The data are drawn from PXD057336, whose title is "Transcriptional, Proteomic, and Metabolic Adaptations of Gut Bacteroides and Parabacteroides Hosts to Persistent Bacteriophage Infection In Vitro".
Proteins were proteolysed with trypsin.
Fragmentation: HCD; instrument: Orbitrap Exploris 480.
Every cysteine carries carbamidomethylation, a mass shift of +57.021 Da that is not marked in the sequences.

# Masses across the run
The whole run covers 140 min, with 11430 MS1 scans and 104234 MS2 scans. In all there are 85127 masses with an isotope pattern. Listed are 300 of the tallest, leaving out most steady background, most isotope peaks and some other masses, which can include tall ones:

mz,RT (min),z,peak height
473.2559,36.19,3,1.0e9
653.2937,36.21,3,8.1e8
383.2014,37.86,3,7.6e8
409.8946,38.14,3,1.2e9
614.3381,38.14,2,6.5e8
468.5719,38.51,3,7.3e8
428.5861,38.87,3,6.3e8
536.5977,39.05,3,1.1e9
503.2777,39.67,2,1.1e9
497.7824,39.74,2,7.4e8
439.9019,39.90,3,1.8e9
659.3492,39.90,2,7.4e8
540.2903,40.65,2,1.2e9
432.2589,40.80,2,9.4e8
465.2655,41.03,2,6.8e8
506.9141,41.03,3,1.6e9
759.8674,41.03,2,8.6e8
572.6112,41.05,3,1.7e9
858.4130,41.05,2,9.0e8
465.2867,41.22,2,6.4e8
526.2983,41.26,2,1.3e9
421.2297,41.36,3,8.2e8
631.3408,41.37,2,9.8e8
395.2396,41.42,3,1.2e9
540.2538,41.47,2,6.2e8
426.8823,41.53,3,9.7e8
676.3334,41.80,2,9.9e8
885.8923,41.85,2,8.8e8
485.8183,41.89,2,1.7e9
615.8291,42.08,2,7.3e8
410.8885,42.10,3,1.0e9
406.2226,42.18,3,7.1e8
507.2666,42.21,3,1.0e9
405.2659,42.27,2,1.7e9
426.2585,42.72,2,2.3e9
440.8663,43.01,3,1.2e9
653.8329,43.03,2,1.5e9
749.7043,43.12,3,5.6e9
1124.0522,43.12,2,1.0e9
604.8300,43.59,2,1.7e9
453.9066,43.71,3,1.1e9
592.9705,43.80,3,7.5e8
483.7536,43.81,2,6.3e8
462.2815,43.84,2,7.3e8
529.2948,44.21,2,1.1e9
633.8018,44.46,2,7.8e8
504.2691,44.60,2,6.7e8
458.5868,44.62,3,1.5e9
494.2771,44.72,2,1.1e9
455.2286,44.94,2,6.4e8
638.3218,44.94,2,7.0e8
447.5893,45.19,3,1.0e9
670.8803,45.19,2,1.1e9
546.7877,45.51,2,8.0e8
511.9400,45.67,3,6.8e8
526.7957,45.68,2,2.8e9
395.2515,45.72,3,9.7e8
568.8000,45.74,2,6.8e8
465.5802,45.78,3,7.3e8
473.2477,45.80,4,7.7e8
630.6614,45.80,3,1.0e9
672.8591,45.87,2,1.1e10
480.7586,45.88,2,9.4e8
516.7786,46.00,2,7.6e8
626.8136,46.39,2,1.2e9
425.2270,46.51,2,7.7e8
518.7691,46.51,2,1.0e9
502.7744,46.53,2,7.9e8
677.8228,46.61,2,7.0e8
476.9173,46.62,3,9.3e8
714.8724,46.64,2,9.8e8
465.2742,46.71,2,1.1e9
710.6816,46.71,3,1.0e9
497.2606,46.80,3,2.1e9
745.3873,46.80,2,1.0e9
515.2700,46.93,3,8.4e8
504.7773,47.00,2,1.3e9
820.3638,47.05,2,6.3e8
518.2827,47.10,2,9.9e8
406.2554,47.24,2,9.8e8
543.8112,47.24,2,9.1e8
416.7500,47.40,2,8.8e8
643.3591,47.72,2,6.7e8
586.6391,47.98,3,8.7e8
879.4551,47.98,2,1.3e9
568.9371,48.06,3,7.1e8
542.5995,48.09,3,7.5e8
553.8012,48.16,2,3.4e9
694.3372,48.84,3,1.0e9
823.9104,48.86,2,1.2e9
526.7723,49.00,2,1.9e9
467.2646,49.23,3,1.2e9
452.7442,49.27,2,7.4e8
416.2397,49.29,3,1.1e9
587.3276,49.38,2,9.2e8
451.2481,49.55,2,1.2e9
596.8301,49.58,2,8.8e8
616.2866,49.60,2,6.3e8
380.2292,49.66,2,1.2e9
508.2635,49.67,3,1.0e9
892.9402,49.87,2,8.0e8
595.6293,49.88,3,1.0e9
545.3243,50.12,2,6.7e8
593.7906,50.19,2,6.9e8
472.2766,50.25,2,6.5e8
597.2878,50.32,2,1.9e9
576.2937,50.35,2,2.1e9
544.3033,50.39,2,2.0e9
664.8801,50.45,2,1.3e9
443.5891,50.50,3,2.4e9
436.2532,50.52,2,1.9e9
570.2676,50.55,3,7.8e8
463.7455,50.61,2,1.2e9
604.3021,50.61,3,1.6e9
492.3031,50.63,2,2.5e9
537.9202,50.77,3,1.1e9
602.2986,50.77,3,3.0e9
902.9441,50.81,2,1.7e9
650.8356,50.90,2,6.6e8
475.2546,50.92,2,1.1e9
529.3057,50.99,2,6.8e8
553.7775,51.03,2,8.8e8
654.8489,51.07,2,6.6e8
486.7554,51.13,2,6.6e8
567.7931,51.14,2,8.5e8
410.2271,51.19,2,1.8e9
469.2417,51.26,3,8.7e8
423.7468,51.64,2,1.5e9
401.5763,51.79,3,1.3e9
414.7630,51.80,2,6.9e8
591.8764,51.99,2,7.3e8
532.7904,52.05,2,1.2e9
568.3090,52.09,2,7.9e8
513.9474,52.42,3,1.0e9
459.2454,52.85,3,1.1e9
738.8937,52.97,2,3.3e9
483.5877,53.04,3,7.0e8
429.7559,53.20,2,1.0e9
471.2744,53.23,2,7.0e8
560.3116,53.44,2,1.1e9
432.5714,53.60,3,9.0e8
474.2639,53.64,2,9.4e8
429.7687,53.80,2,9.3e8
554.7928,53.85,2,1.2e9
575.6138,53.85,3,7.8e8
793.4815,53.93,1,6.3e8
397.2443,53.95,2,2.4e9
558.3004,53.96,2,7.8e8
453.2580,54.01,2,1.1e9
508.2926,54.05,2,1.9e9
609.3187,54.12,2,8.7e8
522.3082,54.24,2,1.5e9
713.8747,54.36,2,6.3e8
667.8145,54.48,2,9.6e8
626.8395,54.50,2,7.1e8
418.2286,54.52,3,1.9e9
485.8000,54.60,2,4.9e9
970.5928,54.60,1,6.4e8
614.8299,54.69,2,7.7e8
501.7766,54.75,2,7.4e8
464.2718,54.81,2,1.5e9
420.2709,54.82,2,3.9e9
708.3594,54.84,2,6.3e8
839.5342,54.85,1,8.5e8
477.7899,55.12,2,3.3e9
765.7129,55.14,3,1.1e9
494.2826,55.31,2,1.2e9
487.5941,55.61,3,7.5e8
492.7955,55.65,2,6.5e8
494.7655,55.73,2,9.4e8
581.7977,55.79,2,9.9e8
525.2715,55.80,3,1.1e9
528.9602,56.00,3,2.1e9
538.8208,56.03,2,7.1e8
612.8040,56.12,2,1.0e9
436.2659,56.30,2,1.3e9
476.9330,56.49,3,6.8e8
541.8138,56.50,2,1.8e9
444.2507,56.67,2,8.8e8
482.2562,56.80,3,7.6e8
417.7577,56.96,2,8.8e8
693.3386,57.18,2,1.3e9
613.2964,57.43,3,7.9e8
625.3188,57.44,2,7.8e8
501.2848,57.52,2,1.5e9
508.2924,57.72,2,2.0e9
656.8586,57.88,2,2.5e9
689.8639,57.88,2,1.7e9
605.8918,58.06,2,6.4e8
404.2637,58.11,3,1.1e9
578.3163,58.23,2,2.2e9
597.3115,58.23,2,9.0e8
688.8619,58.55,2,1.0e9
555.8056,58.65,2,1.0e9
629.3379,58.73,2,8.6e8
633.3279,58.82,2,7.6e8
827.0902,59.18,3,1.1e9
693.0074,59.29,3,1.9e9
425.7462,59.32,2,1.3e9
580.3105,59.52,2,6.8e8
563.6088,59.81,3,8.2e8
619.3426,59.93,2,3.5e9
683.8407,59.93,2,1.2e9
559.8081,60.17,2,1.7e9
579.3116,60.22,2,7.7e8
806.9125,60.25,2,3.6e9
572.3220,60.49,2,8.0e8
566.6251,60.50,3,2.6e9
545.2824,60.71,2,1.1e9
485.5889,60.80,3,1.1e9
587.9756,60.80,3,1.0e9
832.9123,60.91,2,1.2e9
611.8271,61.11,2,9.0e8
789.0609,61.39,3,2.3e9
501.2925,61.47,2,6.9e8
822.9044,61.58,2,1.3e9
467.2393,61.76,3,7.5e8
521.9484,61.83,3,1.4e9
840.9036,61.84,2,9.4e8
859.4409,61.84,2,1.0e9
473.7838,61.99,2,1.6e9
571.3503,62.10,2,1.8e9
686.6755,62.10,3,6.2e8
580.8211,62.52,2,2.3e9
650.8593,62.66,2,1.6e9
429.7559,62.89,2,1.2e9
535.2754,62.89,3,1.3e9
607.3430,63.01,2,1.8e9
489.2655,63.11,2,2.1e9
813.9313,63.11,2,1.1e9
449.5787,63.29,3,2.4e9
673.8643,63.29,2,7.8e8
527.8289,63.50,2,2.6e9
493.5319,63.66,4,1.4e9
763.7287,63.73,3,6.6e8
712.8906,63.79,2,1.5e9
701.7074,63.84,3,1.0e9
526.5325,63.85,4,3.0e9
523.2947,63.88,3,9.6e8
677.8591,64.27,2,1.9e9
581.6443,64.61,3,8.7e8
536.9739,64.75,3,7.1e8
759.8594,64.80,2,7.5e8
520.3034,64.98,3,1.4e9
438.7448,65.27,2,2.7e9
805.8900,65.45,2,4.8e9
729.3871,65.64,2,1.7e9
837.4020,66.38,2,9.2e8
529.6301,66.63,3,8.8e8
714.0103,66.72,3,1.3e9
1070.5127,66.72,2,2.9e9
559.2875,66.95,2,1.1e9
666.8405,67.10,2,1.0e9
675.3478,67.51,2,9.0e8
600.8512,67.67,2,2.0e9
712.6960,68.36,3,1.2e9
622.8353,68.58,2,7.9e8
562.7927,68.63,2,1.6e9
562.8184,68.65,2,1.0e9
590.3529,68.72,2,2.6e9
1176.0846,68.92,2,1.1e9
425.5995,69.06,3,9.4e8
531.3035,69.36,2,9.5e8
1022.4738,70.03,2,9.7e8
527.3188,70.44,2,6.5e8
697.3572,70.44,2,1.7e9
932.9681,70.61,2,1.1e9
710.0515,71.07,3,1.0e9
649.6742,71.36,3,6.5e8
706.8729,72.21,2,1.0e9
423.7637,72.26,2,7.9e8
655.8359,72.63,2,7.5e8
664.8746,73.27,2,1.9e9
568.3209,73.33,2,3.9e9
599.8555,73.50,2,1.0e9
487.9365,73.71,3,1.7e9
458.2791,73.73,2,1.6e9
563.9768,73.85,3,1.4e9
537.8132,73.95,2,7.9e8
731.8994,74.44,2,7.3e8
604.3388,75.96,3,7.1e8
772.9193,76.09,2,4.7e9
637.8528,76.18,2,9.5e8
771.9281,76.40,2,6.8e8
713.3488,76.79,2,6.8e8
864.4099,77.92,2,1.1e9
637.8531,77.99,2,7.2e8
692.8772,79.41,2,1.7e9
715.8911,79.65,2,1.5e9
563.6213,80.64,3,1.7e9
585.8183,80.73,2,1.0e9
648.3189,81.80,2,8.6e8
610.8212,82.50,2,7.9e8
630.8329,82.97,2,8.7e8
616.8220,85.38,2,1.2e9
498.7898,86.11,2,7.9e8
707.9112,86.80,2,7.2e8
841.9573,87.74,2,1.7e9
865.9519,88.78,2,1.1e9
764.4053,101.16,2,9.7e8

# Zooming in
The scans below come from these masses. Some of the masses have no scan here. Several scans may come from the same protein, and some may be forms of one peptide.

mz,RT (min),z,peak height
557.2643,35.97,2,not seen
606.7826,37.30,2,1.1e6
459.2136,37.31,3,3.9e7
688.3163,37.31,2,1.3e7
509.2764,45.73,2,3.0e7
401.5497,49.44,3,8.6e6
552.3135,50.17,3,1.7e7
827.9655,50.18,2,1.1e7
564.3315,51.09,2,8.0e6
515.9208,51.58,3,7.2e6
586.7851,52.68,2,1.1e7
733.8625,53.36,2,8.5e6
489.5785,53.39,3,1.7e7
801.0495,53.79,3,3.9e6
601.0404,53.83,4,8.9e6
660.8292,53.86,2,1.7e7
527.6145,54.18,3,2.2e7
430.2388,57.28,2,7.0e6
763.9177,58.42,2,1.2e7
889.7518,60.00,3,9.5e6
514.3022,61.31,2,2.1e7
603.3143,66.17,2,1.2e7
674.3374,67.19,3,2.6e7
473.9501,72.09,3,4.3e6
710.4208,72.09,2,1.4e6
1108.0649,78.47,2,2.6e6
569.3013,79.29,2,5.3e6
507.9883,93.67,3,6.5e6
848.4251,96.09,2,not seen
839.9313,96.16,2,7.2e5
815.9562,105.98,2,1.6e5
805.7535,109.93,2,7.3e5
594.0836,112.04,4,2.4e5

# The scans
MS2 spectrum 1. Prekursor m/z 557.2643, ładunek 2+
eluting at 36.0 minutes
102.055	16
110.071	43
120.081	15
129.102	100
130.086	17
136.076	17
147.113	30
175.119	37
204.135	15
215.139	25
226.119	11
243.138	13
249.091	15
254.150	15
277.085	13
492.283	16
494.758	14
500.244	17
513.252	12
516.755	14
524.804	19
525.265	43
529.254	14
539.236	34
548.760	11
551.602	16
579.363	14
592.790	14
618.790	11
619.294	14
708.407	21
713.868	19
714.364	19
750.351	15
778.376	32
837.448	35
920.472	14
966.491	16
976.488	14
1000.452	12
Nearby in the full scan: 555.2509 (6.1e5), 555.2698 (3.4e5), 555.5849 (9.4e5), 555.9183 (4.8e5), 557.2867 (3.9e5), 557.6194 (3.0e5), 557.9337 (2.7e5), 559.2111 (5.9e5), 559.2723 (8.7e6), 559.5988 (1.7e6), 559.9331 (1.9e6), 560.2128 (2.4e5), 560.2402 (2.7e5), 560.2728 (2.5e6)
Ions assigned: 175.119 [y(1) +R] | 579.363 [y(4) +YLK] | 708.407 [y(5) +E] | 837.448 [y(6) +E] | 966.491 [y(7) +E] | 277.085 [b(2) +M[+15.9949]E] | 249.091 [a(2)] | 525.265 [prec-CH4SO++] | 102.055 [E immonium] | 136.076 [Y immonium]
Candidate peptides: {"M[+15.9949]EEEYLKR": 0.99}
Source protein: VWA domain-containing protein (EAJ06_23285, A0A4Q5GWM5, Bacteroides intestinalis)

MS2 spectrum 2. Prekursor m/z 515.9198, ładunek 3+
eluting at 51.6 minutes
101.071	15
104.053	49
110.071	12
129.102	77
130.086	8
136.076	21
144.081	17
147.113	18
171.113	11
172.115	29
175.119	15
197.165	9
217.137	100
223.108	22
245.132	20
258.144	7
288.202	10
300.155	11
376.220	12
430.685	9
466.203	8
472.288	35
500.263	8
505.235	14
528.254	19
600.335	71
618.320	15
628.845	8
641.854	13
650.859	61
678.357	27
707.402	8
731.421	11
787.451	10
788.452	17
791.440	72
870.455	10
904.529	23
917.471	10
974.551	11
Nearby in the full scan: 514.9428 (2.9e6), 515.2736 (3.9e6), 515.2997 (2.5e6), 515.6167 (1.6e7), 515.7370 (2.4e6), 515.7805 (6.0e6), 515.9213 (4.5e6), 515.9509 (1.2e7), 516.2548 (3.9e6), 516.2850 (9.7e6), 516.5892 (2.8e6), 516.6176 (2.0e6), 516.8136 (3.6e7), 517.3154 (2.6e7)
Ions assigned: 175.119 [y(1) +R] | 288.202 [y(2) +I] | 472.288 [y(4) +PS] | 528.254 [b(5)] | 500.263 [a(5)] | 110.071 [H immonium] | 136.076 [Y immonium]
Candidate peptides: {"HIGGYPGNYDPSIR": 0.90}
Source protein: Phosphoesterase (DWZ95_13725, A0A415N7J7, Bacteroides intestinalis)
Probably co-isolated: IGEIIGGSER (2+, m/z 515.78): 171.113 [b(2)] | 300.155 [b(3)] | 505.235 [y(5)] | 618.320 [y(6)] | 917.471 [y(9)]

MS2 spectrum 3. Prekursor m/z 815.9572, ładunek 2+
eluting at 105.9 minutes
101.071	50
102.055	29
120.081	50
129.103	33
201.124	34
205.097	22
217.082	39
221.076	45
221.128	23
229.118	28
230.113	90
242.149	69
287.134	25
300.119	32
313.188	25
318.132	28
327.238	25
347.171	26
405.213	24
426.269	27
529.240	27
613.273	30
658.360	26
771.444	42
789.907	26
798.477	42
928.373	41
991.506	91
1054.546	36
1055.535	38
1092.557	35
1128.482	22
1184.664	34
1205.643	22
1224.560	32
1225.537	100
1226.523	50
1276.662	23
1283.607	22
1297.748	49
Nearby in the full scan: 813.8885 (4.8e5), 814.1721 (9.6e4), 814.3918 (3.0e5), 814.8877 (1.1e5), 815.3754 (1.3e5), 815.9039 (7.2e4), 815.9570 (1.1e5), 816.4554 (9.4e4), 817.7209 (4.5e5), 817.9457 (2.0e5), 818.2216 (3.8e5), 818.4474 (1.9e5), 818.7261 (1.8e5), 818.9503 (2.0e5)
Ions assigned: 221.076 [y(2) +SD] | 991.506 [y(9)] | 1092.557 [y(10) +T] | 1205.643 [y(11) +L] | 242.149 [b(3) +LAG] | 426.269 [b(5) +LA] | 1184.664 [b(12)] | 1297.748 [b(13) +I] | 313.188 [int(AGLA)] | 120.081 [F immonium]
Candidate peptides: {"LAGLALTPFGKDIISD": 0.99}
Source protein: YccF domain-containing protein (DWX27_04240, A0A3E4KZD7, Bacteroides intestinalis)

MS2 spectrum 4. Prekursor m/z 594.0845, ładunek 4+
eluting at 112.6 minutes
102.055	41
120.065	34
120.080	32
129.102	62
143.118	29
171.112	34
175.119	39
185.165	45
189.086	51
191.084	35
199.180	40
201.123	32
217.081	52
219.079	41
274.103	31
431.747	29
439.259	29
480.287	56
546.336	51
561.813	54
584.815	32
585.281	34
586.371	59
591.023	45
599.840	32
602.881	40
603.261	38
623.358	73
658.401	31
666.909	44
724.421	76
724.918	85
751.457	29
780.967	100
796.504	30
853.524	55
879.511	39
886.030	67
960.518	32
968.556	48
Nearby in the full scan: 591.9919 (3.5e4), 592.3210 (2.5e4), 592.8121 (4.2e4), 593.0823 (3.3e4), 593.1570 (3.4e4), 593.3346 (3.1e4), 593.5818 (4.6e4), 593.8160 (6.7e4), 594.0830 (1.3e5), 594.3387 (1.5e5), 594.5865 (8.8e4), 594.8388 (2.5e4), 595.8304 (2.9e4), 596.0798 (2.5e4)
Ions assigned: 175.119 [y(1) +R] | 623.358 [y(5)] | 751.457 [y(6) +K] | 879.511 [y(7) +Q] | 546.336 [y(9)++ +LV] | 602.881 [y(10)++ +L] | 666.909 [y(11)++ +Q] | 724.421 [y(12)++ +D] | 780.967 [y(13)++ +L] | 886.030 [y(15)++ +PL] | 591.023 [y(15)+++] | 217.081 [b(2) +SE] | 274.103 [b(3) +G] | 603.261 [b(6) +LSE] | 431.747 [y(7)-NH3++] | 658.401 [y(11)-NH3++] | 189.086 [a(2)] | 143.118 [int(GL-CO)] | 171.112 [int(GL)] | 201.123 [int(LS)] | 102.055 [E immonium] | 724.918 [y(12)++ iso1]
Candidate peptides: {"SEGLSEPLLDQLLVQKPLTHR": 0.99}
Source protein: Beta-galactosidase (bga_1, A0A6N2VLV2, Bacteroides intestinalis)

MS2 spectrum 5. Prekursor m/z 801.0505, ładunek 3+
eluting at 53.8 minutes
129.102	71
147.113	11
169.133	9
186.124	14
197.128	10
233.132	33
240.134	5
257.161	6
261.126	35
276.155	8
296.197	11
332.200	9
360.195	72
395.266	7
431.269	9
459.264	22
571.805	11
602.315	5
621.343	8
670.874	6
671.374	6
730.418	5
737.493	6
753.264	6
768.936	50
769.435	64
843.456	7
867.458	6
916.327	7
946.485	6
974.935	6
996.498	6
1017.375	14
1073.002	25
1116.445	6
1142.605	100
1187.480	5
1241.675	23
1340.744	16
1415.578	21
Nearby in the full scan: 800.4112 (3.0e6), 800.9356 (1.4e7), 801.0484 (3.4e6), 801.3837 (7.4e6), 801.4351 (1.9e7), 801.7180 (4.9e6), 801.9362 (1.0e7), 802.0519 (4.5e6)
Ions assigned: 753.264 [y(5)] | 916.327 [y(6) +Y] | 1017.375 [y(7) +T] | 1116.445 [y(8) +V] | 1187.480 [y(9) +A] | 1415.578 [y(11) +PM] | 974.935 [y(15)++] | 1073.002 [y(17)++ +PV] | 257.161 [b(3) +AGK] | 240.134 [b(3)-NH3]
Candidate peptides: {"AGKPVYIEKPMAVTYEECCR": 0.90}
Source protein: 1,5-anhydro-D-fructose reductase (afr_2, A0A6N2XE83, Bacteroides intestinalis)
Probably co-isolated: M[+15.9949]IVVPVKEGENIEK (2+, m/z 800.93): 147.113 [y(1)] | 261.126 [b(2)] | 276.155 [y(2)] | 360.195 [b(3)] | 459.264 [b(4)] | 946.485 [y(8)] | 1142.605 [y(10)] | 1241.675 [y(11)] | 1340.744 [y(12)]

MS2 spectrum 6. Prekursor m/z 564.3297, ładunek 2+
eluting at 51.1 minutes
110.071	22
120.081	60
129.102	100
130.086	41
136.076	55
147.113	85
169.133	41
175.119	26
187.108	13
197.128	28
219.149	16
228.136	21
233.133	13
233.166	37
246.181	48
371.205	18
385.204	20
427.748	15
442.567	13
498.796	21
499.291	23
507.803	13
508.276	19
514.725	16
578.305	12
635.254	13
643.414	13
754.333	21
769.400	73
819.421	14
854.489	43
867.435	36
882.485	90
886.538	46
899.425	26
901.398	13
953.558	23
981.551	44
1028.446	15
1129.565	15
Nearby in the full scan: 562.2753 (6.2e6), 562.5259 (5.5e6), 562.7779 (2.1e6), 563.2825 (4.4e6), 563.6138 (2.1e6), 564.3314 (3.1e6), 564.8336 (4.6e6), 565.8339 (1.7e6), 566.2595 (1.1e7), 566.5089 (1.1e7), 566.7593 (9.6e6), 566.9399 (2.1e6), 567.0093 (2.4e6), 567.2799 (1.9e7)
Ions assigned: 147.113 [y(1) +K] | 246.181 [y(2) +V] | 769.400 [b(6)] | 385.204 [b(6)++] | 882.485 [b(7) +I] | 981.551 [b(8) +V] | 129.102 [y(1)-H2O] | 130.086 [y(1)-NH3] | 854.489 [a(7)] | 953.558 [a(8)]
Candidate peptides: {"LSREPWIVK": 0.50}
Source protein: Beta-galactosidase (bga_1, A0A6N2VLV2, Bacteroides intestinalis), if the peptide is right

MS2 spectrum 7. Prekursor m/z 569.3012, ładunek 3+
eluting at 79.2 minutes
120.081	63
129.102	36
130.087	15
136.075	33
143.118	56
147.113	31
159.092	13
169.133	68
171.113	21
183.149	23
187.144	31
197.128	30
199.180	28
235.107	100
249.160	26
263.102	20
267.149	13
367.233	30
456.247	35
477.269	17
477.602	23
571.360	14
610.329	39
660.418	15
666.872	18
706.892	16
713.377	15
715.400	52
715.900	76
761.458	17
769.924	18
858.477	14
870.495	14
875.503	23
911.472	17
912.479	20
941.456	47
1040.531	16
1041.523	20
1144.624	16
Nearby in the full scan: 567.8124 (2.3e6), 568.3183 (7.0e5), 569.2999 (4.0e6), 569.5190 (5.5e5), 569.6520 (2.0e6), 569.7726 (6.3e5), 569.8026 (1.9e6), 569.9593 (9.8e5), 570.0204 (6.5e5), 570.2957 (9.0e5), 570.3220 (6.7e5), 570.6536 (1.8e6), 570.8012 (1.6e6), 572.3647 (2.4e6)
Ions assigned: -
Candidate peptides: none found

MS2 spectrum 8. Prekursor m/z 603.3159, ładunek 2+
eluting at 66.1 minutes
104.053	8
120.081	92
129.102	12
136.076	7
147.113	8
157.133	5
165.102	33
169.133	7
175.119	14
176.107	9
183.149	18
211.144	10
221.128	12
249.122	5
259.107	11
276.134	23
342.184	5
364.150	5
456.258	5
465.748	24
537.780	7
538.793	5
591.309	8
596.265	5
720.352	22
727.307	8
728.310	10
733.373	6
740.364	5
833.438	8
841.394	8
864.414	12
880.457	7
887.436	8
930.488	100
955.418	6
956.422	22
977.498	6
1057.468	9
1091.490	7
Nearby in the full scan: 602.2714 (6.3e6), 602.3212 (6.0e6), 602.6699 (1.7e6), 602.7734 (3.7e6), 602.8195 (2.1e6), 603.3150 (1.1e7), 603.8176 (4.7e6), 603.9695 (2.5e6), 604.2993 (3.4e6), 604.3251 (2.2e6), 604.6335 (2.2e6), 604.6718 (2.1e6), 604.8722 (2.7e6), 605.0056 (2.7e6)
Ions assigned: 175.119 [y(1) +R] | 591.309 [y(5)] | 720.352 [y(6) +E] | 833.438 [y(7) +I] | 930.488 [y(8) +P] | 465.748 [y(8)++] | 276.134 [b(2) +FQ] | 259.107 [b(2)-NH3] | 183.149 [int(PI-CO)] | 211.144 [int(PI)] | 120.081 [F immonium]
Candidate peptides: {"FQPIESLTDR": 0.90}
Source protein: Beta-galactosidase (bga_1, A0A6N2VLV2, Bacteroides intestinalis)
Probably co-isolated: FTDLMEYER (2+, m/z 602.27): 249.122 [b(2)] | 364.150 [b(3)] | 596.265 [y(4)] | 727.307 [y(5)] | 955.418 [y(7)]

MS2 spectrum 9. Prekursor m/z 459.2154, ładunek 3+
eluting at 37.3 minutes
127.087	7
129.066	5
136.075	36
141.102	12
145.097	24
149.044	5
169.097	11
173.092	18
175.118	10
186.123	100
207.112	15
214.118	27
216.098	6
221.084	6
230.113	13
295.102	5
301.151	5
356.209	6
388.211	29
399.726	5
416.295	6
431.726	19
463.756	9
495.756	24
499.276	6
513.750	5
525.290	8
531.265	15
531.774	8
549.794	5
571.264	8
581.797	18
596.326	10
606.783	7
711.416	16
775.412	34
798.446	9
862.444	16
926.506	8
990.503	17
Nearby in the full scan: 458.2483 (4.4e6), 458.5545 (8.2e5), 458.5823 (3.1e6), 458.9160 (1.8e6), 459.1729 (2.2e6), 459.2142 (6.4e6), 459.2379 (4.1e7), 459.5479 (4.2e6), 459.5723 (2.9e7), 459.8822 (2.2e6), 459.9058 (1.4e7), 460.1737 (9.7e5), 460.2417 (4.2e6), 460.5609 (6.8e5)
Ions assigned: 175.118 [y(1) +R] | 525.290 [y(4) +HVN] | 596.326 [y(5) +A] | 513.750 [y(9)++] | 571.264 [y(10)++ +D] | 606.783 [y(11)++ +A] | 207.112 [a(2)] | 136.075 [Y immonium]
Candidate peptides: {"YADSEDVAHVNR": 0.90}
Source protein: Beta-galactosidase (bga_1, A0A6N2VLV2, Bacteroides intestinalis)
Probably co-isolated: NVTAGASPM[+15.9949]DIKR (3+, m/z 459.24): 214.118 [b(2)] | 416.295 [y(3)] | 775.412 [y(6)] | 862.444 [y(7)] | 990.503 [y(9)]

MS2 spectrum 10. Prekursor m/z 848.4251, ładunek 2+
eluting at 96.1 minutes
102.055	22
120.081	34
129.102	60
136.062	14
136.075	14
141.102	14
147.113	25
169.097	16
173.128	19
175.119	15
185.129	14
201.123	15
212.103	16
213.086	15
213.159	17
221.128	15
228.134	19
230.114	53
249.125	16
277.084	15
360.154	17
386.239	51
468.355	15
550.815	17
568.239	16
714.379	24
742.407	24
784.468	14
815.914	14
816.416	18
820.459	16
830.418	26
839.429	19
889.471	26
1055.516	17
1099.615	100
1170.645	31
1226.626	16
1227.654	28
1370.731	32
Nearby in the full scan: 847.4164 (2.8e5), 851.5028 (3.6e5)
Ions assigned: 147.113 [y(1) +K] | 386.239 [y(4) +PAA] | 742.407 [y(7) +ENL] | 889.471 [y(8) +F] | 1099.615 [y(10) +PL] | 1170.645 [y(11) +A] | 249.125 [b(2) +FT] | 129.102 [y(1)-H2O] | 201.123 [y(2)-NH3] | 360.154 [b(3)-H2O] | 221.128 [a(2)] | 714.379 [int(PLFENL)] | 102.055 [E immonium] | 120.081 [F immonium]
Candidate peptides: {"FTEM[+15.9949]APLFENLPAAK as its M+1 isotope": 0.99}
Source protein: Beta-galactosidase (bga_1, A0A6N2VLV2, Bacteroides intestinalis)

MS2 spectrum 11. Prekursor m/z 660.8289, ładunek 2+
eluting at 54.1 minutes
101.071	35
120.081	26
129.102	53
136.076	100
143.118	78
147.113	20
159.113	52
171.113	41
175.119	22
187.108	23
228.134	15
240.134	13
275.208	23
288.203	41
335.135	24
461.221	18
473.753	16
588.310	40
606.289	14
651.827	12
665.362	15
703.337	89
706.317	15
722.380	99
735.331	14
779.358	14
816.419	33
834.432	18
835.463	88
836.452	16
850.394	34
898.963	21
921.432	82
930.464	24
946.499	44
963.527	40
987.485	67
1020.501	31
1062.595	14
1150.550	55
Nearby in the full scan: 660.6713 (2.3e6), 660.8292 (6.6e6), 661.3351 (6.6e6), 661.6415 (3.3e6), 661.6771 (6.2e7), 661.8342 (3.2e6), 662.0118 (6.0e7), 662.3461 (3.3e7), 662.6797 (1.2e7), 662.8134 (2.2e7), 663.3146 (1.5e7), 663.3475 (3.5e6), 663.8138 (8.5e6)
Ions assigned: 175.119 [y(1) +R] | 288.203 [y(2) +I] | 588.310 [y(5) +GQD] | 703.337 [y(6) +D] | 816.419 [y(7) +I] | 930.464 [y(8) +N] | 987.485 [y(9) +G] | 1150.550 [y(10) +Y] | 171.113 [b(2) +AV] | 143.118 [a(2)] | 651.827 [prec-H2O++] | 228.134 [int(NI)] | 335.135 [int(YGN)] | 101.071 [Q immonium] | 136.076 [Y immonium]
Candidate peptides: {"AVYGNIDGQDIR": 0.99}
Source protein: Phosphoesterase (DWZ95_13725, A0A415N7J7, Bacteroides intestinalis)
Probably co-isolated: SVEKDGYAAVQLGFQDKK (3+, m/z 661.68): 147.113 [y(1)] | 187.108 [b(2)] | 275.208 [y(2)] | 665.362 [y(5)] | 722.380 [y(6)] | 779.358 [b(7)] | 835.463 [y(7)] | 850.394 [b(8)] | 921.432 [b(9)] | 963.527 [y(8)] | 1020.501 [b(10)] | 1062.595 [y(9)]

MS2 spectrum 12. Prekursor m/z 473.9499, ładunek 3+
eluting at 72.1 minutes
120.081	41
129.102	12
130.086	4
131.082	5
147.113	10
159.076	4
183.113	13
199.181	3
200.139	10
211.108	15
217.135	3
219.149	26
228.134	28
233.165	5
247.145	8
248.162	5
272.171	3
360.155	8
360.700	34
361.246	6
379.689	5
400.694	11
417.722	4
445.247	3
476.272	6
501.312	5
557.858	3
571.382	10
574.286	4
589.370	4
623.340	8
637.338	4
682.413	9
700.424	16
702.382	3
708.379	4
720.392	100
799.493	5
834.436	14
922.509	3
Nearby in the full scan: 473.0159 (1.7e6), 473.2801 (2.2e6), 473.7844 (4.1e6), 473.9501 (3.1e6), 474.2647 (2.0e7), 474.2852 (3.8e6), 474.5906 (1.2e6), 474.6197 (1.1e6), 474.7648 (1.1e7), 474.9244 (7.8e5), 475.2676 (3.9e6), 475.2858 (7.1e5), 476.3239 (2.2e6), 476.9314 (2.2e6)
Ions assigned: 147.113 [y(1) +K] | 589.370 [y(5)] | 501.312 [y(9)++] | 557.858 [y(10)++ +L] | 159.076 [b(2) +GT] | 129.102 [y(1)-H2O] | 130.086 [y(1)-NH3] | 131.082 [a(2)] | 120.081 [F immonium]
Candidate peptides: {"GTFLLNGKPFVVK": 0.90}
Source protein: Beta-galactosidase (bga_1, A0A6N2VLV2, Bacteroides intestinalis)
Probably co-isolated: INPFDLTK (2+, m/z 474.26): 228.134 [b(2)] | 248.162 [y(2)] | 361.246 [y(3)] | 476.272 [y(4)] | 623.340 [y(5)] | 720.392 [y(6)] | 834.436 [y(7)]

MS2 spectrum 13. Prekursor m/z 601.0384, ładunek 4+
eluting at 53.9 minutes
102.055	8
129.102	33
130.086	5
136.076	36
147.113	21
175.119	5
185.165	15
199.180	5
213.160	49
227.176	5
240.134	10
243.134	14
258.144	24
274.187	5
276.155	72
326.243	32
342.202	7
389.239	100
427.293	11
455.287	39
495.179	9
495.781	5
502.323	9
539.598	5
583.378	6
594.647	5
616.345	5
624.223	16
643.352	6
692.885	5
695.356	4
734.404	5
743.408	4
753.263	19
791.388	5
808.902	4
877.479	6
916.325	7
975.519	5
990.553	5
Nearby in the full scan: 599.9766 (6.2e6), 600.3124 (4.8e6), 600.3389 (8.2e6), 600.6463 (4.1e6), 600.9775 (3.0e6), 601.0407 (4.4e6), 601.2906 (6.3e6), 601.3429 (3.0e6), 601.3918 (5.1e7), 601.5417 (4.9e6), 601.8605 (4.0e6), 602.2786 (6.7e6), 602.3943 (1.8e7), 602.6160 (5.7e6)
Ions assigned: 175.119 [y(1) +R] | 495.179 [y(3) +CC] | 624.223 [y(4) +E] | 753.263 [y(5) +E] | 916.325 [y(6) +Y] | 616.345 [b(6)] | 643.352 [b(12)++] | 692.885 [b(13)++ +V] | 743.408 [b(14)++ +T] | 240.134 [b(3)-NH3] | 734.404 [b(14)-H2O++] | 102.055 [E immonium] | 136.076 [Y immonium]
Candidate peptides: {"AGKPVYIEKPMAVTYEECCR": 0.90}
Source protein: 1,5-anhydro-D-fructose reductase (afr_2, A0A6N2XE83, Bacteroides intestinalis)

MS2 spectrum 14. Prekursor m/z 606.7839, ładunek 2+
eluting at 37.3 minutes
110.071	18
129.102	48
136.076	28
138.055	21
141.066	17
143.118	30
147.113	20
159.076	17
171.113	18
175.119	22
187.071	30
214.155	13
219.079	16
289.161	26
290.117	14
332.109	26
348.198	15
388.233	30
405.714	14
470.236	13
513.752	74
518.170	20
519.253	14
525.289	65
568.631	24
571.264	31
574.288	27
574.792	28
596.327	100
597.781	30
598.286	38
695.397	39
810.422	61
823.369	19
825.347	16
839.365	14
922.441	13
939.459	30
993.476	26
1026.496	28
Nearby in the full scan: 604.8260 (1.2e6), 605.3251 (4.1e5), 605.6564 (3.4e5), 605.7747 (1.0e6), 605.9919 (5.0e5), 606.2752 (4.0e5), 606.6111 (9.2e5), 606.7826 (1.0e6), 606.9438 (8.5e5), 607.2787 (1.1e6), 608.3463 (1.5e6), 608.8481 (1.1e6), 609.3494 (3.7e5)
Relative to scan 9, this peptide measures about 163.07 Da lighter. The two peak together, so the shorter may have broken off the longer in the ion source. Shared peaks include scan 9's y(1), y(4), y(5), y(9)++ and y(10)++.
Ions assigned: 175.119 [y(1) +R] | 289.161 [y(2) +N] | 388.233 [y(3) +V] | 525.289 [y(4) +H] | 596.327 [y(5) +A] | 695.397 [y(6) +V] | 348.198 [y(6)++] | 810.422 [y(7) +D] | 405.714 [y(7)++] | 939.459 [y(8) +E] | 470.236 [y(8)++] | 1026.496 [y(9) +S] | 513.752 [y(9)++] | 571.264 [y(10)++ +D] | 187.071 [b(2) +AD] | 518.170 [b(5) +SED] | 922.441 [y(8)-NH3] | 159.076 [a(2)] | 597.781 [prec-H2O++] | 143.118 [int(VA-CO)] | 171.113 [int(VA)] | 332.109 [int(DSE)] | 110.071 [H immonium] | 598.286 [prec-H2O++ iso1]
Candidate peptides: {"ADSEDVAHVNR": 0.99}
Source protein: Beta-galactosidase (bga_1, A0A6N2VLV2, Bacteroides intestinalis)

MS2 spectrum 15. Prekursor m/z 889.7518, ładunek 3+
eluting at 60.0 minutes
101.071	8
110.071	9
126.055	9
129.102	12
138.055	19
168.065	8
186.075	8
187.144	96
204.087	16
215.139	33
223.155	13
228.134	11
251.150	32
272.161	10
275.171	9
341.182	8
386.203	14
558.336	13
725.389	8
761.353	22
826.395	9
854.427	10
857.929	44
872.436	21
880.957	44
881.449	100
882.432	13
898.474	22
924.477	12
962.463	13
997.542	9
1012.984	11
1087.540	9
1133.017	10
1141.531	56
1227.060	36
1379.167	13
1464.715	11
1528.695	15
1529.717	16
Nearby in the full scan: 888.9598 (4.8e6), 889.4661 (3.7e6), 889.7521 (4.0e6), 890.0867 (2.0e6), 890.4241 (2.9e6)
Ions assigned: 275.171 [y(2) +QK] | 725.389 [y(6)] | 854.427 [y(7) +Q[+0.9840]] | 1464.715 [y(12)] | 962.463 [y(17)++] | 1012.984 [y(18)++ +T] | 1141.531 [y(20)++ +PC] | 1227.060 [y(22)++ +GN] | 215.139 [b(2) +TI] | 272.161 [b(3) +G] | 386.203 [b(4) +N] | 129.102 [y(1)-H2O] | 1133.017 [y(20)-NH3++] | 187.144 [a(2)] | 101.071 [Q immonium]
Candidate peptides: {"TIGNPCTGTDADKTFYAQ[+0.9840]STYVQK": 0.45, "TIGNPCTGTDADKTFYAQSTYVQK as its M+1 isotope": 0.45}
Deamidation and a 13C precursor both add about 1 Da.
Source protein: Beta-galactosidase (bga_1, A0A6N2VLV2, Bacteroides intestinalis)

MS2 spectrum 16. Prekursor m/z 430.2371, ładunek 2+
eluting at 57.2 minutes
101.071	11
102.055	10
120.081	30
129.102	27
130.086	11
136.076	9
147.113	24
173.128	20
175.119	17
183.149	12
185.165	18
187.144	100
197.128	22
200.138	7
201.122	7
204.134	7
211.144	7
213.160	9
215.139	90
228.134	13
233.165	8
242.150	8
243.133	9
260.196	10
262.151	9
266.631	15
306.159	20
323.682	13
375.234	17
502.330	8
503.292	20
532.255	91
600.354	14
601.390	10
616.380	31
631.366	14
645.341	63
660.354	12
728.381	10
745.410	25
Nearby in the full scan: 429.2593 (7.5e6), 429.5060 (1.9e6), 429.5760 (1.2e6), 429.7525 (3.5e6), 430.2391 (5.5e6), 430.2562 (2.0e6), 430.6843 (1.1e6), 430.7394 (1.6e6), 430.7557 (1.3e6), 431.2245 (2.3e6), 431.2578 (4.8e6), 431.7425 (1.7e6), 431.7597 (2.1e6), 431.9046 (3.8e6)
Ions assigned: 175.119 [y(1) +R] | 306.159 [y(2) +M] | 532.255 [y(4) +PE] | 266.631 [y(4)++] | 645.341 [y(5) +I] | 215.139 [b(2) +TI] | 197.128 [b(2)-H2O] | 187.144 [a(2)] | 183.149 [int(IP-CO)] | 211.144 [int(IP)] | 102.055 [E immonium]
Candidate peptides: {"TIIPEMR": 0.90}
Source protein: VWA domain-containing protein (EAJ06_23285, A0A4Q5GWM5, Bacteroides intestinalis)

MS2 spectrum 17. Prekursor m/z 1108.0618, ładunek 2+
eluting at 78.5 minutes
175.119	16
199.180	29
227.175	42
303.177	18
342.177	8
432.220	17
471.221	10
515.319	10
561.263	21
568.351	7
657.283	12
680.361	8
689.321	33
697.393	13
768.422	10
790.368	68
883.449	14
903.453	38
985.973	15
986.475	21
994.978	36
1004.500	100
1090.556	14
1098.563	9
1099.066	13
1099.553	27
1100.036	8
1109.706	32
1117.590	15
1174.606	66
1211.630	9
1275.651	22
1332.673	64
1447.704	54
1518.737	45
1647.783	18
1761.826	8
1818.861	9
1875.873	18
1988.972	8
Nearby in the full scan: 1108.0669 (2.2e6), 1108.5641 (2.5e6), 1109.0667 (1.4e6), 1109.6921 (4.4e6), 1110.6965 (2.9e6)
Ions assigned: 175.119 [y(1) +R] | 303.177 [y(2) +Q] | 432.220 [y(3) +E] | 561.263 [y(4) +E] | 689.321 [y(5) +Q] | 790.368 [y(6) +T] | 903.453 [y(7) +L] | 1004.500 [y(8) +T] | 1117.590 [y(9) +I] | 1174.606 [y(10) +G] | 1275.651 [y(11) +T] | 1332.673 [y(12) +G] | 1447.704 [y(13) +D] | 1518.737 [y(14) +A] | 1647.783 [y(15) +E] | 1761.826 [y(16) +N] | 1818.861 [y(17) +G] | 1875.873 [y(18) +G] | 994.978 [y(19)++ +L] | 227.175 [b(2) +LI] | 568.351 [b(6)] | 697.393 [b(7) +E] | 768.422 [b(8) +A] | 883.449 [b(9) +D] | 1211.630 [b(13)] | 985.973 [y(19)-H2O++] | 680.361 [b(7)-NH3] | 199.180 [a(2)] | 1099.066 [prec-H2O++] | 1099.553 [prec-NH3++] | 342.177 [int(LGGN)] | 986.475 [y(19)-H2O++ iso1]
Candidate peptides: {"LILGGNEADGTGITLTQEEQR": 0.99}
Source protein: VWA domain-containing protein (EAJ06_23285, A0A4Q5GWM5, Bacteroides intestinalis)

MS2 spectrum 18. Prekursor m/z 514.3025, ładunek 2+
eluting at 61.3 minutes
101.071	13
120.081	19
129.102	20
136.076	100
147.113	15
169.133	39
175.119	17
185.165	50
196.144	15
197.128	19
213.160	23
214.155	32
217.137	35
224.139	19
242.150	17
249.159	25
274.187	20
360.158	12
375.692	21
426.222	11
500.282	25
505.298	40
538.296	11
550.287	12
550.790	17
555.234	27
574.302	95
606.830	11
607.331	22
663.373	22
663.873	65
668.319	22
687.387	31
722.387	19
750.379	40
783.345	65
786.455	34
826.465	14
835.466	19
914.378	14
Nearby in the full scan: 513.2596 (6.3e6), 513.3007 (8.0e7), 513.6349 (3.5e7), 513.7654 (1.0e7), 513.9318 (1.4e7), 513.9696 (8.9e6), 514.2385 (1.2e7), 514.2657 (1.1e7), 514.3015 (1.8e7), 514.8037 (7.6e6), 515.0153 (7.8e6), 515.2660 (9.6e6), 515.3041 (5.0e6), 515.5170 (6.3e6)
Ions assigned: 147.113 [y(1) +K] | 574.302 [y(5)] | 687.387 [y(6) +L] | 786.455 [y(7) +V] | 242.150 [b(2) +QL] | 129.102 [y(1)-H2O] | 224.139 [b(2)-H2O] | 101.071 [a(1)] | 214.155 [a(2)] | 505.298 [prec-H2O++]
Candidate peptides: {"QLVLPACVK": 0.99}
Source protein: Beta-galactosidase (bga_1, A0A6N2VLV2, Bacteroides intestinalis)
Probably co-isolated: LMDIGCYR (2+, m/z 514.24): 175.119 [y(1)] | 360.158 [b(3)] | 555.234 [y(4)] | 668.319 [y(5)] | 783.345 [y(6)]

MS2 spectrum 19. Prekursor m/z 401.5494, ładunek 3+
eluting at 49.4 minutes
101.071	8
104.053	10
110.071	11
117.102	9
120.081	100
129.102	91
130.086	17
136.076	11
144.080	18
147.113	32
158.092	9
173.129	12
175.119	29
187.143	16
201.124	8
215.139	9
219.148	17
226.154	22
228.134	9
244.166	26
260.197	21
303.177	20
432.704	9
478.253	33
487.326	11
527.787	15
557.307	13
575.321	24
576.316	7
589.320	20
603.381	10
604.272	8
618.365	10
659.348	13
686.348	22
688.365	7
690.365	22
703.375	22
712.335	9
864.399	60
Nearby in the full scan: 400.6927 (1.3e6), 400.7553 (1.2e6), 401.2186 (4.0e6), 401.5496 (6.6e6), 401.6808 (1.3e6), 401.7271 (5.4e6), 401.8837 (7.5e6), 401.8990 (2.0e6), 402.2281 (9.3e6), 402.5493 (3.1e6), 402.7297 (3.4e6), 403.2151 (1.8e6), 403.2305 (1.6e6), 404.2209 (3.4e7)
Ions assigned: 175.119 [y(1) +R] | 303.177 [y(2) +Q] | 864.399 [y(6)] | 432.704 [y(6)++] | 158.092 [y(1)-NH3] | 101.071 [Q immonium] | 136.076 [Y immonium]
Candidate peptides: {"IPKPYWDQR": 0.99}
Source protein: Beta-galactosidase (bga_1, A0A6N2VLV2, Bacteroides intestinalis)

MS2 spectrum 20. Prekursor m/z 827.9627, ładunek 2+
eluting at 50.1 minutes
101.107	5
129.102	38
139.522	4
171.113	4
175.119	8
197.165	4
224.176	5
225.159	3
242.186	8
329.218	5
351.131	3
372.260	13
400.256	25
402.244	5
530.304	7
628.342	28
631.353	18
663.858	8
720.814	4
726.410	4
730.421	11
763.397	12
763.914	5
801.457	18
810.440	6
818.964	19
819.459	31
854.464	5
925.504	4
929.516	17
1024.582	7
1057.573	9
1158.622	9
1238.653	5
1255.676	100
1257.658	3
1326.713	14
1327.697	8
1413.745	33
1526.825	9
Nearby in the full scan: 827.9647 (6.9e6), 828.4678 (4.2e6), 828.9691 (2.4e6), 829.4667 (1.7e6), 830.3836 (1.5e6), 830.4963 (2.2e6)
Ions assigned: 175.119 [y(1) +R] | 402.244 [y(3) +LN] | 530.304 [y(5) +GA] | 631.353 [y(6) +T] | 730.421 [y(7) +V] | 801.457 [y(8) +A] | 929.516 [y(9) +Q] | 1057.573 [y(10) +Q] | 1158.622 [y(11) +T] | 1255.676 [y(12) +P] | 628.342 [y(12)++] | 1326.713 [y(13) +A] | 663.858 [y(13)++] | 1413.745 [y(14) +S] | 1526.825 [y(15) +L] | 763.914 [y(15)++] | 242.186 [b(2) +KL] | 329.218 [b(3) +S] | 400.256 [b(4) +A] | 726.410 [b(7) +PTQ] | 854.464 [b(8) +Q] | 925.504 [b(9) +A] | 1024.582 [b(10) +V] | 1238.653 [y(12)-NH3] | 224.176 [b(2)-H2O] | 225.159 [b(2)-NH3] | 101.107 [a(1)] | 372.260 [a(4)] | 818.964 [prec-H2O++] | 819.459 [prec-NH3++] | 171.113 [int(AV)]
Candidate peptides: {"KLSAPTQQAVTGALNR": 0.99}
Source protein: VWA domain-containing protein (EAJ06_23285, A0A4Q5GWM5, Bacteroides intestinalis)

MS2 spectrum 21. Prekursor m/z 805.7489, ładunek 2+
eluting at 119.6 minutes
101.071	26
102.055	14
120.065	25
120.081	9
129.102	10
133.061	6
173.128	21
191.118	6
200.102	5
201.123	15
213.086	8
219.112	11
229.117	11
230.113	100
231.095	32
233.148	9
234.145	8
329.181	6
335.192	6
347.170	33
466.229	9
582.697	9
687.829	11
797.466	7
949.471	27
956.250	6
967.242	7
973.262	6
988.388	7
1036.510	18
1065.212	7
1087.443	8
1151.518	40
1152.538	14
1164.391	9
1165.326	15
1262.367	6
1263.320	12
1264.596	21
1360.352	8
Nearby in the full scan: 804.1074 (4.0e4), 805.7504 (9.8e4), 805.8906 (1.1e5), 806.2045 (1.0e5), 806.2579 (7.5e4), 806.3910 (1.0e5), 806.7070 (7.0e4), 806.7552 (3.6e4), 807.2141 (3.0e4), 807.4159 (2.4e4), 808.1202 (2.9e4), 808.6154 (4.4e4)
Ions assigned: -
Candidate peptides: no peptide assigned

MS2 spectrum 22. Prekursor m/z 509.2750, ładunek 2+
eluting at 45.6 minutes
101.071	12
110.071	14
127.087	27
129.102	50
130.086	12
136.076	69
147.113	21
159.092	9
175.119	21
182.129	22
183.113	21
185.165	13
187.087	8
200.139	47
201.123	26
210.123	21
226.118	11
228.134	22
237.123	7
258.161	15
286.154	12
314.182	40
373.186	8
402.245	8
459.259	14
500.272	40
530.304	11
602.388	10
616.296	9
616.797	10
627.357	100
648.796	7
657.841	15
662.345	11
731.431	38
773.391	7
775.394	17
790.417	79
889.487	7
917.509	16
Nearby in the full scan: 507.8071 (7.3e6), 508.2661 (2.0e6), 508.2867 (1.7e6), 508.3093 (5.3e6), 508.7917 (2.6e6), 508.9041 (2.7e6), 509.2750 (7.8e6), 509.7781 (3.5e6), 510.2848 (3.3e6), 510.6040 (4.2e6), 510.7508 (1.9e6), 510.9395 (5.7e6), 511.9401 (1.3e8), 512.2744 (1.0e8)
Ions assigned: 175.119 [y(1) +R] | 402.245 [y(3) +IN] | 530.304 [y(4) +Q] | 627.357 [y(5) +P] | 314.182 [y(5)++] | 790.417 [y(6) +Y] | 889.487 [y(7) +V] | 228.134 [b(2) +QV] | 773.391 [y(6)-NH3] | 210.123 [b(2)-H2O] | 373.186 [b(3)-H2O] | 101.071 [a(1)] | 200.139 [a(2)] | 500.272 [prec-H2O++] | 226.118 [int(PQ)] | 136.076 [Y immonium]
Candidate peptides: {"QVYPQINR": 0.90}
Source protein: Phosphoesterase (DWZ95_13725, A0A415N7J7, Bacteroides intestinalis)

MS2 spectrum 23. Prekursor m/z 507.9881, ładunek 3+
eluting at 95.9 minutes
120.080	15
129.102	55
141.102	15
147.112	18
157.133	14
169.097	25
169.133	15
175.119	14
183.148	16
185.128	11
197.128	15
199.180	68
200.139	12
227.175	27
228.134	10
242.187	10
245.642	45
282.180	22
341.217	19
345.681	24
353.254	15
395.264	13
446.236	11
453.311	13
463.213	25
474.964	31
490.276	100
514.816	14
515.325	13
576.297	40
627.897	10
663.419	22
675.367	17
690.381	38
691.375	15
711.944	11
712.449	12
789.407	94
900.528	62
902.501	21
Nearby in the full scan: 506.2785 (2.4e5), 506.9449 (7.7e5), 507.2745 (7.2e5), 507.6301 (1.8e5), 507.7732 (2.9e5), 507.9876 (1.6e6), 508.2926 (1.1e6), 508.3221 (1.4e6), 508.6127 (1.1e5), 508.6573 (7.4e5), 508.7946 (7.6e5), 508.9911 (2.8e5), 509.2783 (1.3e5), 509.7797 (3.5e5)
Ions assigned: 175.119 [y(1) +R] | 490.276 [y(4) +PAF] | 245.642 [y(4)++] | 900.528 [y(8)] | 514.816 [y(9)++ +K] | 627.897 [y(11)++ +LI] | 663.419 [y(12)++ +A] | 711.944 [y(13)++ +P] | 474.964 [y(13)+++] | 197.128 [b(2) +VP] | 169.133 [a(2)] | 282.180 [int(PAL)] | 395.264 [int(PALI)] | 120.080 [F immonium] | 712.449 [y(13)++ iso1]
Candidate peptides: {"VPALIKPISIPAFR": 0.99}
Source protein: Beta-galactosidase (bga_1, A0A6N2VLV2, Bacteroides intestinalis)
Probably co-isolated: IINVLGSDGK (2+, m/z 508.29): 147.112 [y(1)] | 227.175 [b(2)] | 341.217 [b(3)] | 463.213 [y(5)] | 576.297 [y(6)] | 675.367 [y(7)] | 789.407 [y(8)]

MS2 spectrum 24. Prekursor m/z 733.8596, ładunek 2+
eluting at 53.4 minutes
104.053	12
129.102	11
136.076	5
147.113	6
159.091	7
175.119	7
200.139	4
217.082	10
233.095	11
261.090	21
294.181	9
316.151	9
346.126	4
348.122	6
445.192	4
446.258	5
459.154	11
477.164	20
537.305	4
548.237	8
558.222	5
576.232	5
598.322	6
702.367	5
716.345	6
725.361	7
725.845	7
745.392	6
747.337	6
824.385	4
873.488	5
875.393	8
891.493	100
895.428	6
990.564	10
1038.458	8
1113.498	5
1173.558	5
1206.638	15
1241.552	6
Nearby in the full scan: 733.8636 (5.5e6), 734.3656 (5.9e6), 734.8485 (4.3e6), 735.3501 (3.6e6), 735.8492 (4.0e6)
Ions assigned: 147.113 [y(1) +K] | 294.181 [y(2) +F] | 537.305 [y(4) +KD] | 891.493 [y(8)] | 990.564 [y(9) +V] | 1206.638 [y(11) +SE] | 261.090 [b(2) +ME] | 348.122 [b(3) +S] | 477.164 [b(4) +E] | 576.232 [b(5) +V] | 129.102 [y(1)-H2O] | 873.488 [y(8)-H2O] | 459.154 [b(4)-H2O] | 558.222 [b(5)-H2O] | 233.095 [a(2)] | 548.237 [a(5)] | 217.082 [int(ES)] | 316.151 [int(SEV)] | 346.126 [int(ESE)] | 445.192 [int(ESEV)] | 598.322 [int(PGSIKD)] | 104.053 [M immonium]
Candidate peptides: {"MESEVPGSIKDFK": 0.90}
Source protein: Beta-galactosidase (bga_1, A0A6N2VLV2, Bacteroides intestinalis)
Probably co-isolated: QVQSMAYSLDNGR (2+, m/z 734.84): 175.119 [y(1)] | 824.385 [y(7)] | 895.428 [y(8)] | 1113.498 [y(10)] | 1241.552 [y(11)]

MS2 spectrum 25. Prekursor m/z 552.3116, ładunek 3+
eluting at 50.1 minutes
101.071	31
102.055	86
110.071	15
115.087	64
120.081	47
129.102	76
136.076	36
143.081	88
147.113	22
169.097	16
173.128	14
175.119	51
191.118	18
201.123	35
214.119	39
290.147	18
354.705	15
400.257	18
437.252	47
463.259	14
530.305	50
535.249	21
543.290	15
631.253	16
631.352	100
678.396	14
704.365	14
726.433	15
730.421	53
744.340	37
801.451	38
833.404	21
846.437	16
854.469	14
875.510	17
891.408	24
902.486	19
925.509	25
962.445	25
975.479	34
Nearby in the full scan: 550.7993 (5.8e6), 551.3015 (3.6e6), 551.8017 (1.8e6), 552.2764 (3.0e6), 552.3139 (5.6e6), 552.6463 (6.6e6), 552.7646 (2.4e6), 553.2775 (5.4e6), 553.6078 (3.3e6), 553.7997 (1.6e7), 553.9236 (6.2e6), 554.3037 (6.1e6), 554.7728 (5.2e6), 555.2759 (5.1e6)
Same neutral mass as scan 20, at another charge and at about the same time. Recurring here: scan 20's b(4), b(8), b(9), y(1), y(5), y(6), y(7) and y(8).
Ions assigned: 175.119 [y(1) +R] | 530.305 [y(5)] | 631.352 [y(6) +T] | 730.421 [y(7) +V] | 801.451 [y(8) +A] | 400.257 [b(4)] | 854.469 [b(8)] | 925.509 [b(9) +A] | 463.259 [b(9)++] | 354.705 [b(7)-H2O++] | 101.071 [Q immonium]
Candidate peptides: {"KLSAPTQQAVTGALNR": 0.90}
Source protein: VWA domain-containing protein (EAJ06_23285, A0A4Q5GWM5, Bacteroides intestinalis)

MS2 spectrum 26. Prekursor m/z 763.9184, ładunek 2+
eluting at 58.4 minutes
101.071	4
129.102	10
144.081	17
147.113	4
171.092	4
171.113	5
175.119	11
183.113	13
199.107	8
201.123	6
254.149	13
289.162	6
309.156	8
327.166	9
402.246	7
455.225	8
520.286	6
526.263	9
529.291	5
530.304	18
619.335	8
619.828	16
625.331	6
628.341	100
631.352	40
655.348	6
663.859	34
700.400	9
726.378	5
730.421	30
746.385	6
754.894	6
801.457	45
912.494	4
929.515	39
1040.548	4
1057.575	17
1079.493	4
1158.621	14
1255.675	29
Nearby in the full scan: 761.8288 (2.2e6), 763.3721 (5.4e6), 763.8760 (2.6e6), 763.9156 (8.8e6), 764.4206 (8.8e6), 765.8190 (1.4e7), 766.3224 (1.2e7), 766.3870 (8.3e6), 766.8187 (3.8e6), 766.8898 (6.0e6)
Against scan 20, the neutral mass is about 128.09 Da lighter. The peaks in common include that scan's y(7), y(8), y(9), y(10), y(11), y(12), y(12)++ and y(13)++. Moved by the same mass: scan 20's b(3) to 201.123 (b(2) here), b(8) to 726.378 (b(7) here).
Ions assigned: 175.119 [y(1) +R] | 289.162 [y(2) +N] | 402.246 [y(3) +L] | 530.304 [y(5) +GA] | 631.352 [y(6) +T] | 730.421 [y(7) +V] | 801.457 [y(8) +A] | 929.515 [y(9) +Q] | 1057.575 [y(10) +Q] | 529.291 [y(10)++] | 1158.621 [y(11) +T] | 1255.675 [y(12) +P] | 628.341 [y(12)++] | 663.859 [y(13)++ +A] | 201.123 [b(2) +LS] | 726.378 [b(7)] | 912.494 [y(9)-NH3] | 1040.548 [y(10)-NH3] | 520.286 [y(10)-H2O++] | 619.335 [y(12)-H2O++] | 619.828 [y(12)-NH3++] | 655.348 [y(13)-NH3++] | 183.113 [b(2)-H2O] | 254.149 [b(3)-H2O] | 171.113 [int(AV)] | 199.107 [int(PT)] | 309.156 [int(PTQ-H2O)] | 327.166 [int(PTQ)] | 455.225 [int(PTQQ)] | 526.263 [int(PTQQA)] | 625.331 [int(PTQQAV)] | 101.071 [Q immonium]
Candidate peptides: {"LSAPTQQAVTGALNR": 0.99}
Source protein: VWA domain-containing protein (EAJ06_23285, A0A4Q5GWM5, Bacteroides intestinalis)

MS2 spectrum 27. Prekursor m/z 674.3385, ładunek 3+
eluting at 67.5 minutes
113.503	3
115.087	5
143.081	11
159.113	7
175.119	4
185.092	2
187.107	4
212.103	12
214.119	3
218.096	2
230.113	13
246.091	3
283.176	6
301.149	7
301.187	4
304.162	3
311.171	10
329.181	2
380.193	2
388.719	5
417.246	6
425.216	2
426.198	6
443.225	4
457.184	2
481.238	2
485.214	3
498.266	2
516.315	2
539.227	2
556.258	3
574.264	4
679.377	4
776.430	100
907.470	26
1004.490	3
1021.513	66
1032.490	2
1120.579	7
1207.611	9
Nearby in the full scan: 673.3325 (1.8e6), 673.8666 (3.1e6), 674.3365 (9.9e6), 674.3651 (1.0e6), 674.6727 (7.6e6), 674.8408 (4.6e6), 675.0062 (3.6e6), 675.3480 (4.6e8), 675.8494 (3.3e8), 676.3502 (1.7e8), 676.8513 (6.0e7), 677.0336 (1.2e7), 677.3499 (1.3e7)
Ions assigned: -
Candidate peptides: none found

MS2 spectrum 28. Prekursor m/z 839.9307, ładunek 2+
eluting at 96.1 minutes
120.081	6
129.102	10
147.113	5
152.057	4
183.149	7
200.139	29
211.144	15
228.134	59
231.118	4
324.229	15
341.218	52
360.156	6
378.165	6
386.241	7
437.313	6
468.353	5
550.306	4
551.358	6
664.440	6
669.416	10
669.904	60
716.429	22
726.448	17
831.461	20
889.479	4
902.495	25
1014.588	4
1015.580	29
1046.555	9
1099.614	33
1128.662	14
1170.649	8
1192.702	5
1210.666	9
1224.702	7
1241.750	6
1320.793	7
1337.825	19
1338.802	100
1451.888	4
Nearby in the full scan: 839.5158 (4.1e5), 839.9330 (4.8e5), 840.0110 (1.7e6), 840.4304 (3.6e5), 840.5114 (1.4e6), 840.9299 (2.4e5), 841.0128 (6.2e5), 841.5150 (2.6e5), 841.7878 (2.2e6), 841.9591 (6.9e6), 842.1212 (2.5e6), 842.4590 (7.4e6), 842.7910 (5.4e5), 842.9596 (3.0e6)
Ions assigned: 147.113 [y(1) +K] | 386.241 [y(4) +PAA] | 889.479 [y(8)] | 1099.614 [y(10) +PL] | 550.306 [y(10)++] | 1170.649 [y(11) +A] | 378.165 [b(3) +FTE] | 129.102 [y(1)-H2O] | 200.139 [y(2)-H2O] | 360.156 [b(3)-H2O] | 120.081 [F immonium]
Candidate peptides: {"FTEMAPLFENLPAAK": 0.90}
Source protein: Beta-galactosidase (bga_1, A0A6N2VLV2, Bacteroides intestinalis)

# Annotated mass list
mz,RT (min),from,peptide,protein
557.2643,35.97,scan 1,M[+15.9949]EEEYLKR,VWA domain-containing protein (A0A4Q5GWM5)
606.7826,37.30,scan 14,ADSEDVAHVNR,Beta-galactosidase (A0A6N2VLV2)
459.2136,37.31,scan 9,YADSEDVAHVNR,Beta-galactosidase (A0A6N2VLV2)
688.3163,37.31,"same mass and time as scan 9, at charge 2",YADSEDVAHVNR,Beta-galactosidase (A0A6N2VLV2)
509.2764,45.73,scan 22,QVYPQINR,Phosphoesterase (A0A415N7J7)
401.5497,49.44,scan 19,IPKPYWDQR,Beta-galactosidase (A0A6N2VLV2)
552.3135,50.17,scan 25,KLSAPTQQAVTGALNR,VWA domain-containing protein (A0A4Q5GWM5)
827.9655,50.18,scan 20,KLSAPTQQAVTGALNR,VWA domain-containing protein (A0A4Q5GWM5)
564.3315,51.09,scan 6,LSREPWIVK (uncertain),"Beta-galactosidase (A0A6N2VLV2), if the peptide is right"
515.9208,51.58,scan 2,HIGGYPGNYDPSIR,Phosphoesterase (A0A415N7J7)
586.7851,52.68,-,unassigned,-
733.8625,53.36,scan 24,MESEVPGSIKDFK,Beta-galactosidase (A0A6N2VLV2)
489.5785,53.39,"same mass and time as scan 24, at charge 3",MESEVPGSIKDFK,Beta-galactosidase (A0A6N2VLV2)
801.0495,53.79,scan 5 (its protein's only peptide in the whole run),AGKPVYIEKPMAVTYEECCR,"1,5-anhydro-D-fructose reductase (A0A6N2XE83) (rests on one peptide)"
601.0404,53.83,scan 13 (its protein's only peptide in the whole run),AGKPVYIEKPMAVTYEECCR,"1,5-anhydro-D-fructose reductase (A0A6N2XE83) (rests on one peptide)"
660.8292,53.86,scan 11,AVYGNIDGQDIR,Phosphoesterase (A0A415N7J7)
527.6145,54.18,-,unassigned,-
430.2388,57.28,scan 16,TIIPEMR,VWA domain-containing protein (A0A4Q5GWM5)
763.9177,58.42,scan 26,LSAPTQQAVTGALNR,VWA domain-containing protein (A0A4Q5GWM5)
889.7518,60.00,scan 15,TIGNPCTGTDADKTFYAQ[+0.9840]STYVQK (uncertain),Beta-galactosidase (A0A6N2VLV2)
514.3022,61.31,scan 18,QLVLPACVK,Beta-galactosidase (A0A6N2VLV2)
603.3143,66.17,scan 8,FQPIESLTDR,Beta-galactosidase (A0A6N2VLV2)
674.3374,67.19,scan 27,unassigned,-
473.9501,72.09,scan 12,GTFLLNGKPFVVK,Beta-galactosidase (A0A6N2VLV2)
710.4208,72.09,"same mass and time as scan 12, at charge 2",GTFLLNGKPFVVK,Beta-galactosidase (A0A6N2VLV2)
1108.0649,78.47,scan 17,LILGGNEADGTGITLTQEEQR,VWA domain-containing protein (A0A4Q5GWM5)
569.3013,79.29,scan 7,unassigned,-
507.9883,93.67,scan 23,VPALIKPISIPAFR,Beta-galactosidase (A0A6N2VLV2)
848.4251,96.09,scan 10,FTEM[+15.9949]APLFENLPAAK as its M+1 isotope,Beta-galactosidase (A0A6N2VLV2)
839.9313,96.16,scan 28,FTEMAPLFENLPAAK,Beta-galactosidase (A0A6N2VLV2)
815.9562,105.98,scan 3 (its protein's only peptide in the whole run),LAGLALTPFGKDIISD,YccF domain-containing protein (A0A3E4KZD7) (rests on one peptide)
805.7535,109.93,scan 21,unassigned,-
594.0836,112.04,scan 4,SEGLSEPLLDQLLVQKPLTHR,Beta-galactosidase (A0A6N2VLV2)

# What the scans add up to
- Scans 1, 16, 17, 20, 25 and 26: 5 peptides of VWA domain-containing protein (EAJ06_23285, A0A4Q5GWM5, Bacteroides intestinalis). These scans cover residues 1-8, 11-31, 136-151 and 182-188 of its 376 residues.
- Scans 2, 11 and 22: 3 peptides of Phosphoesterase (DWZ95_13725, A0A415N7J7, Bacteroides intestinalis). These scans cover residues 51-70 and 82-95 of its 163 residues.
- Scans 4, 8, 9, 10, 12, 14, 15, 18, 19, 23, 24 and 28: 11 peptides of Beta-galactosidase (bga_1, A0A6N2VLV2, Bacteroides intestinalis). These scans cover residues 271-294, 355-367, 376-384, 680-708, 770-778, 843-852, 931-951, 1028-1039 and 1084-1096 of its 1106 residues. Scan 6 may belong here too.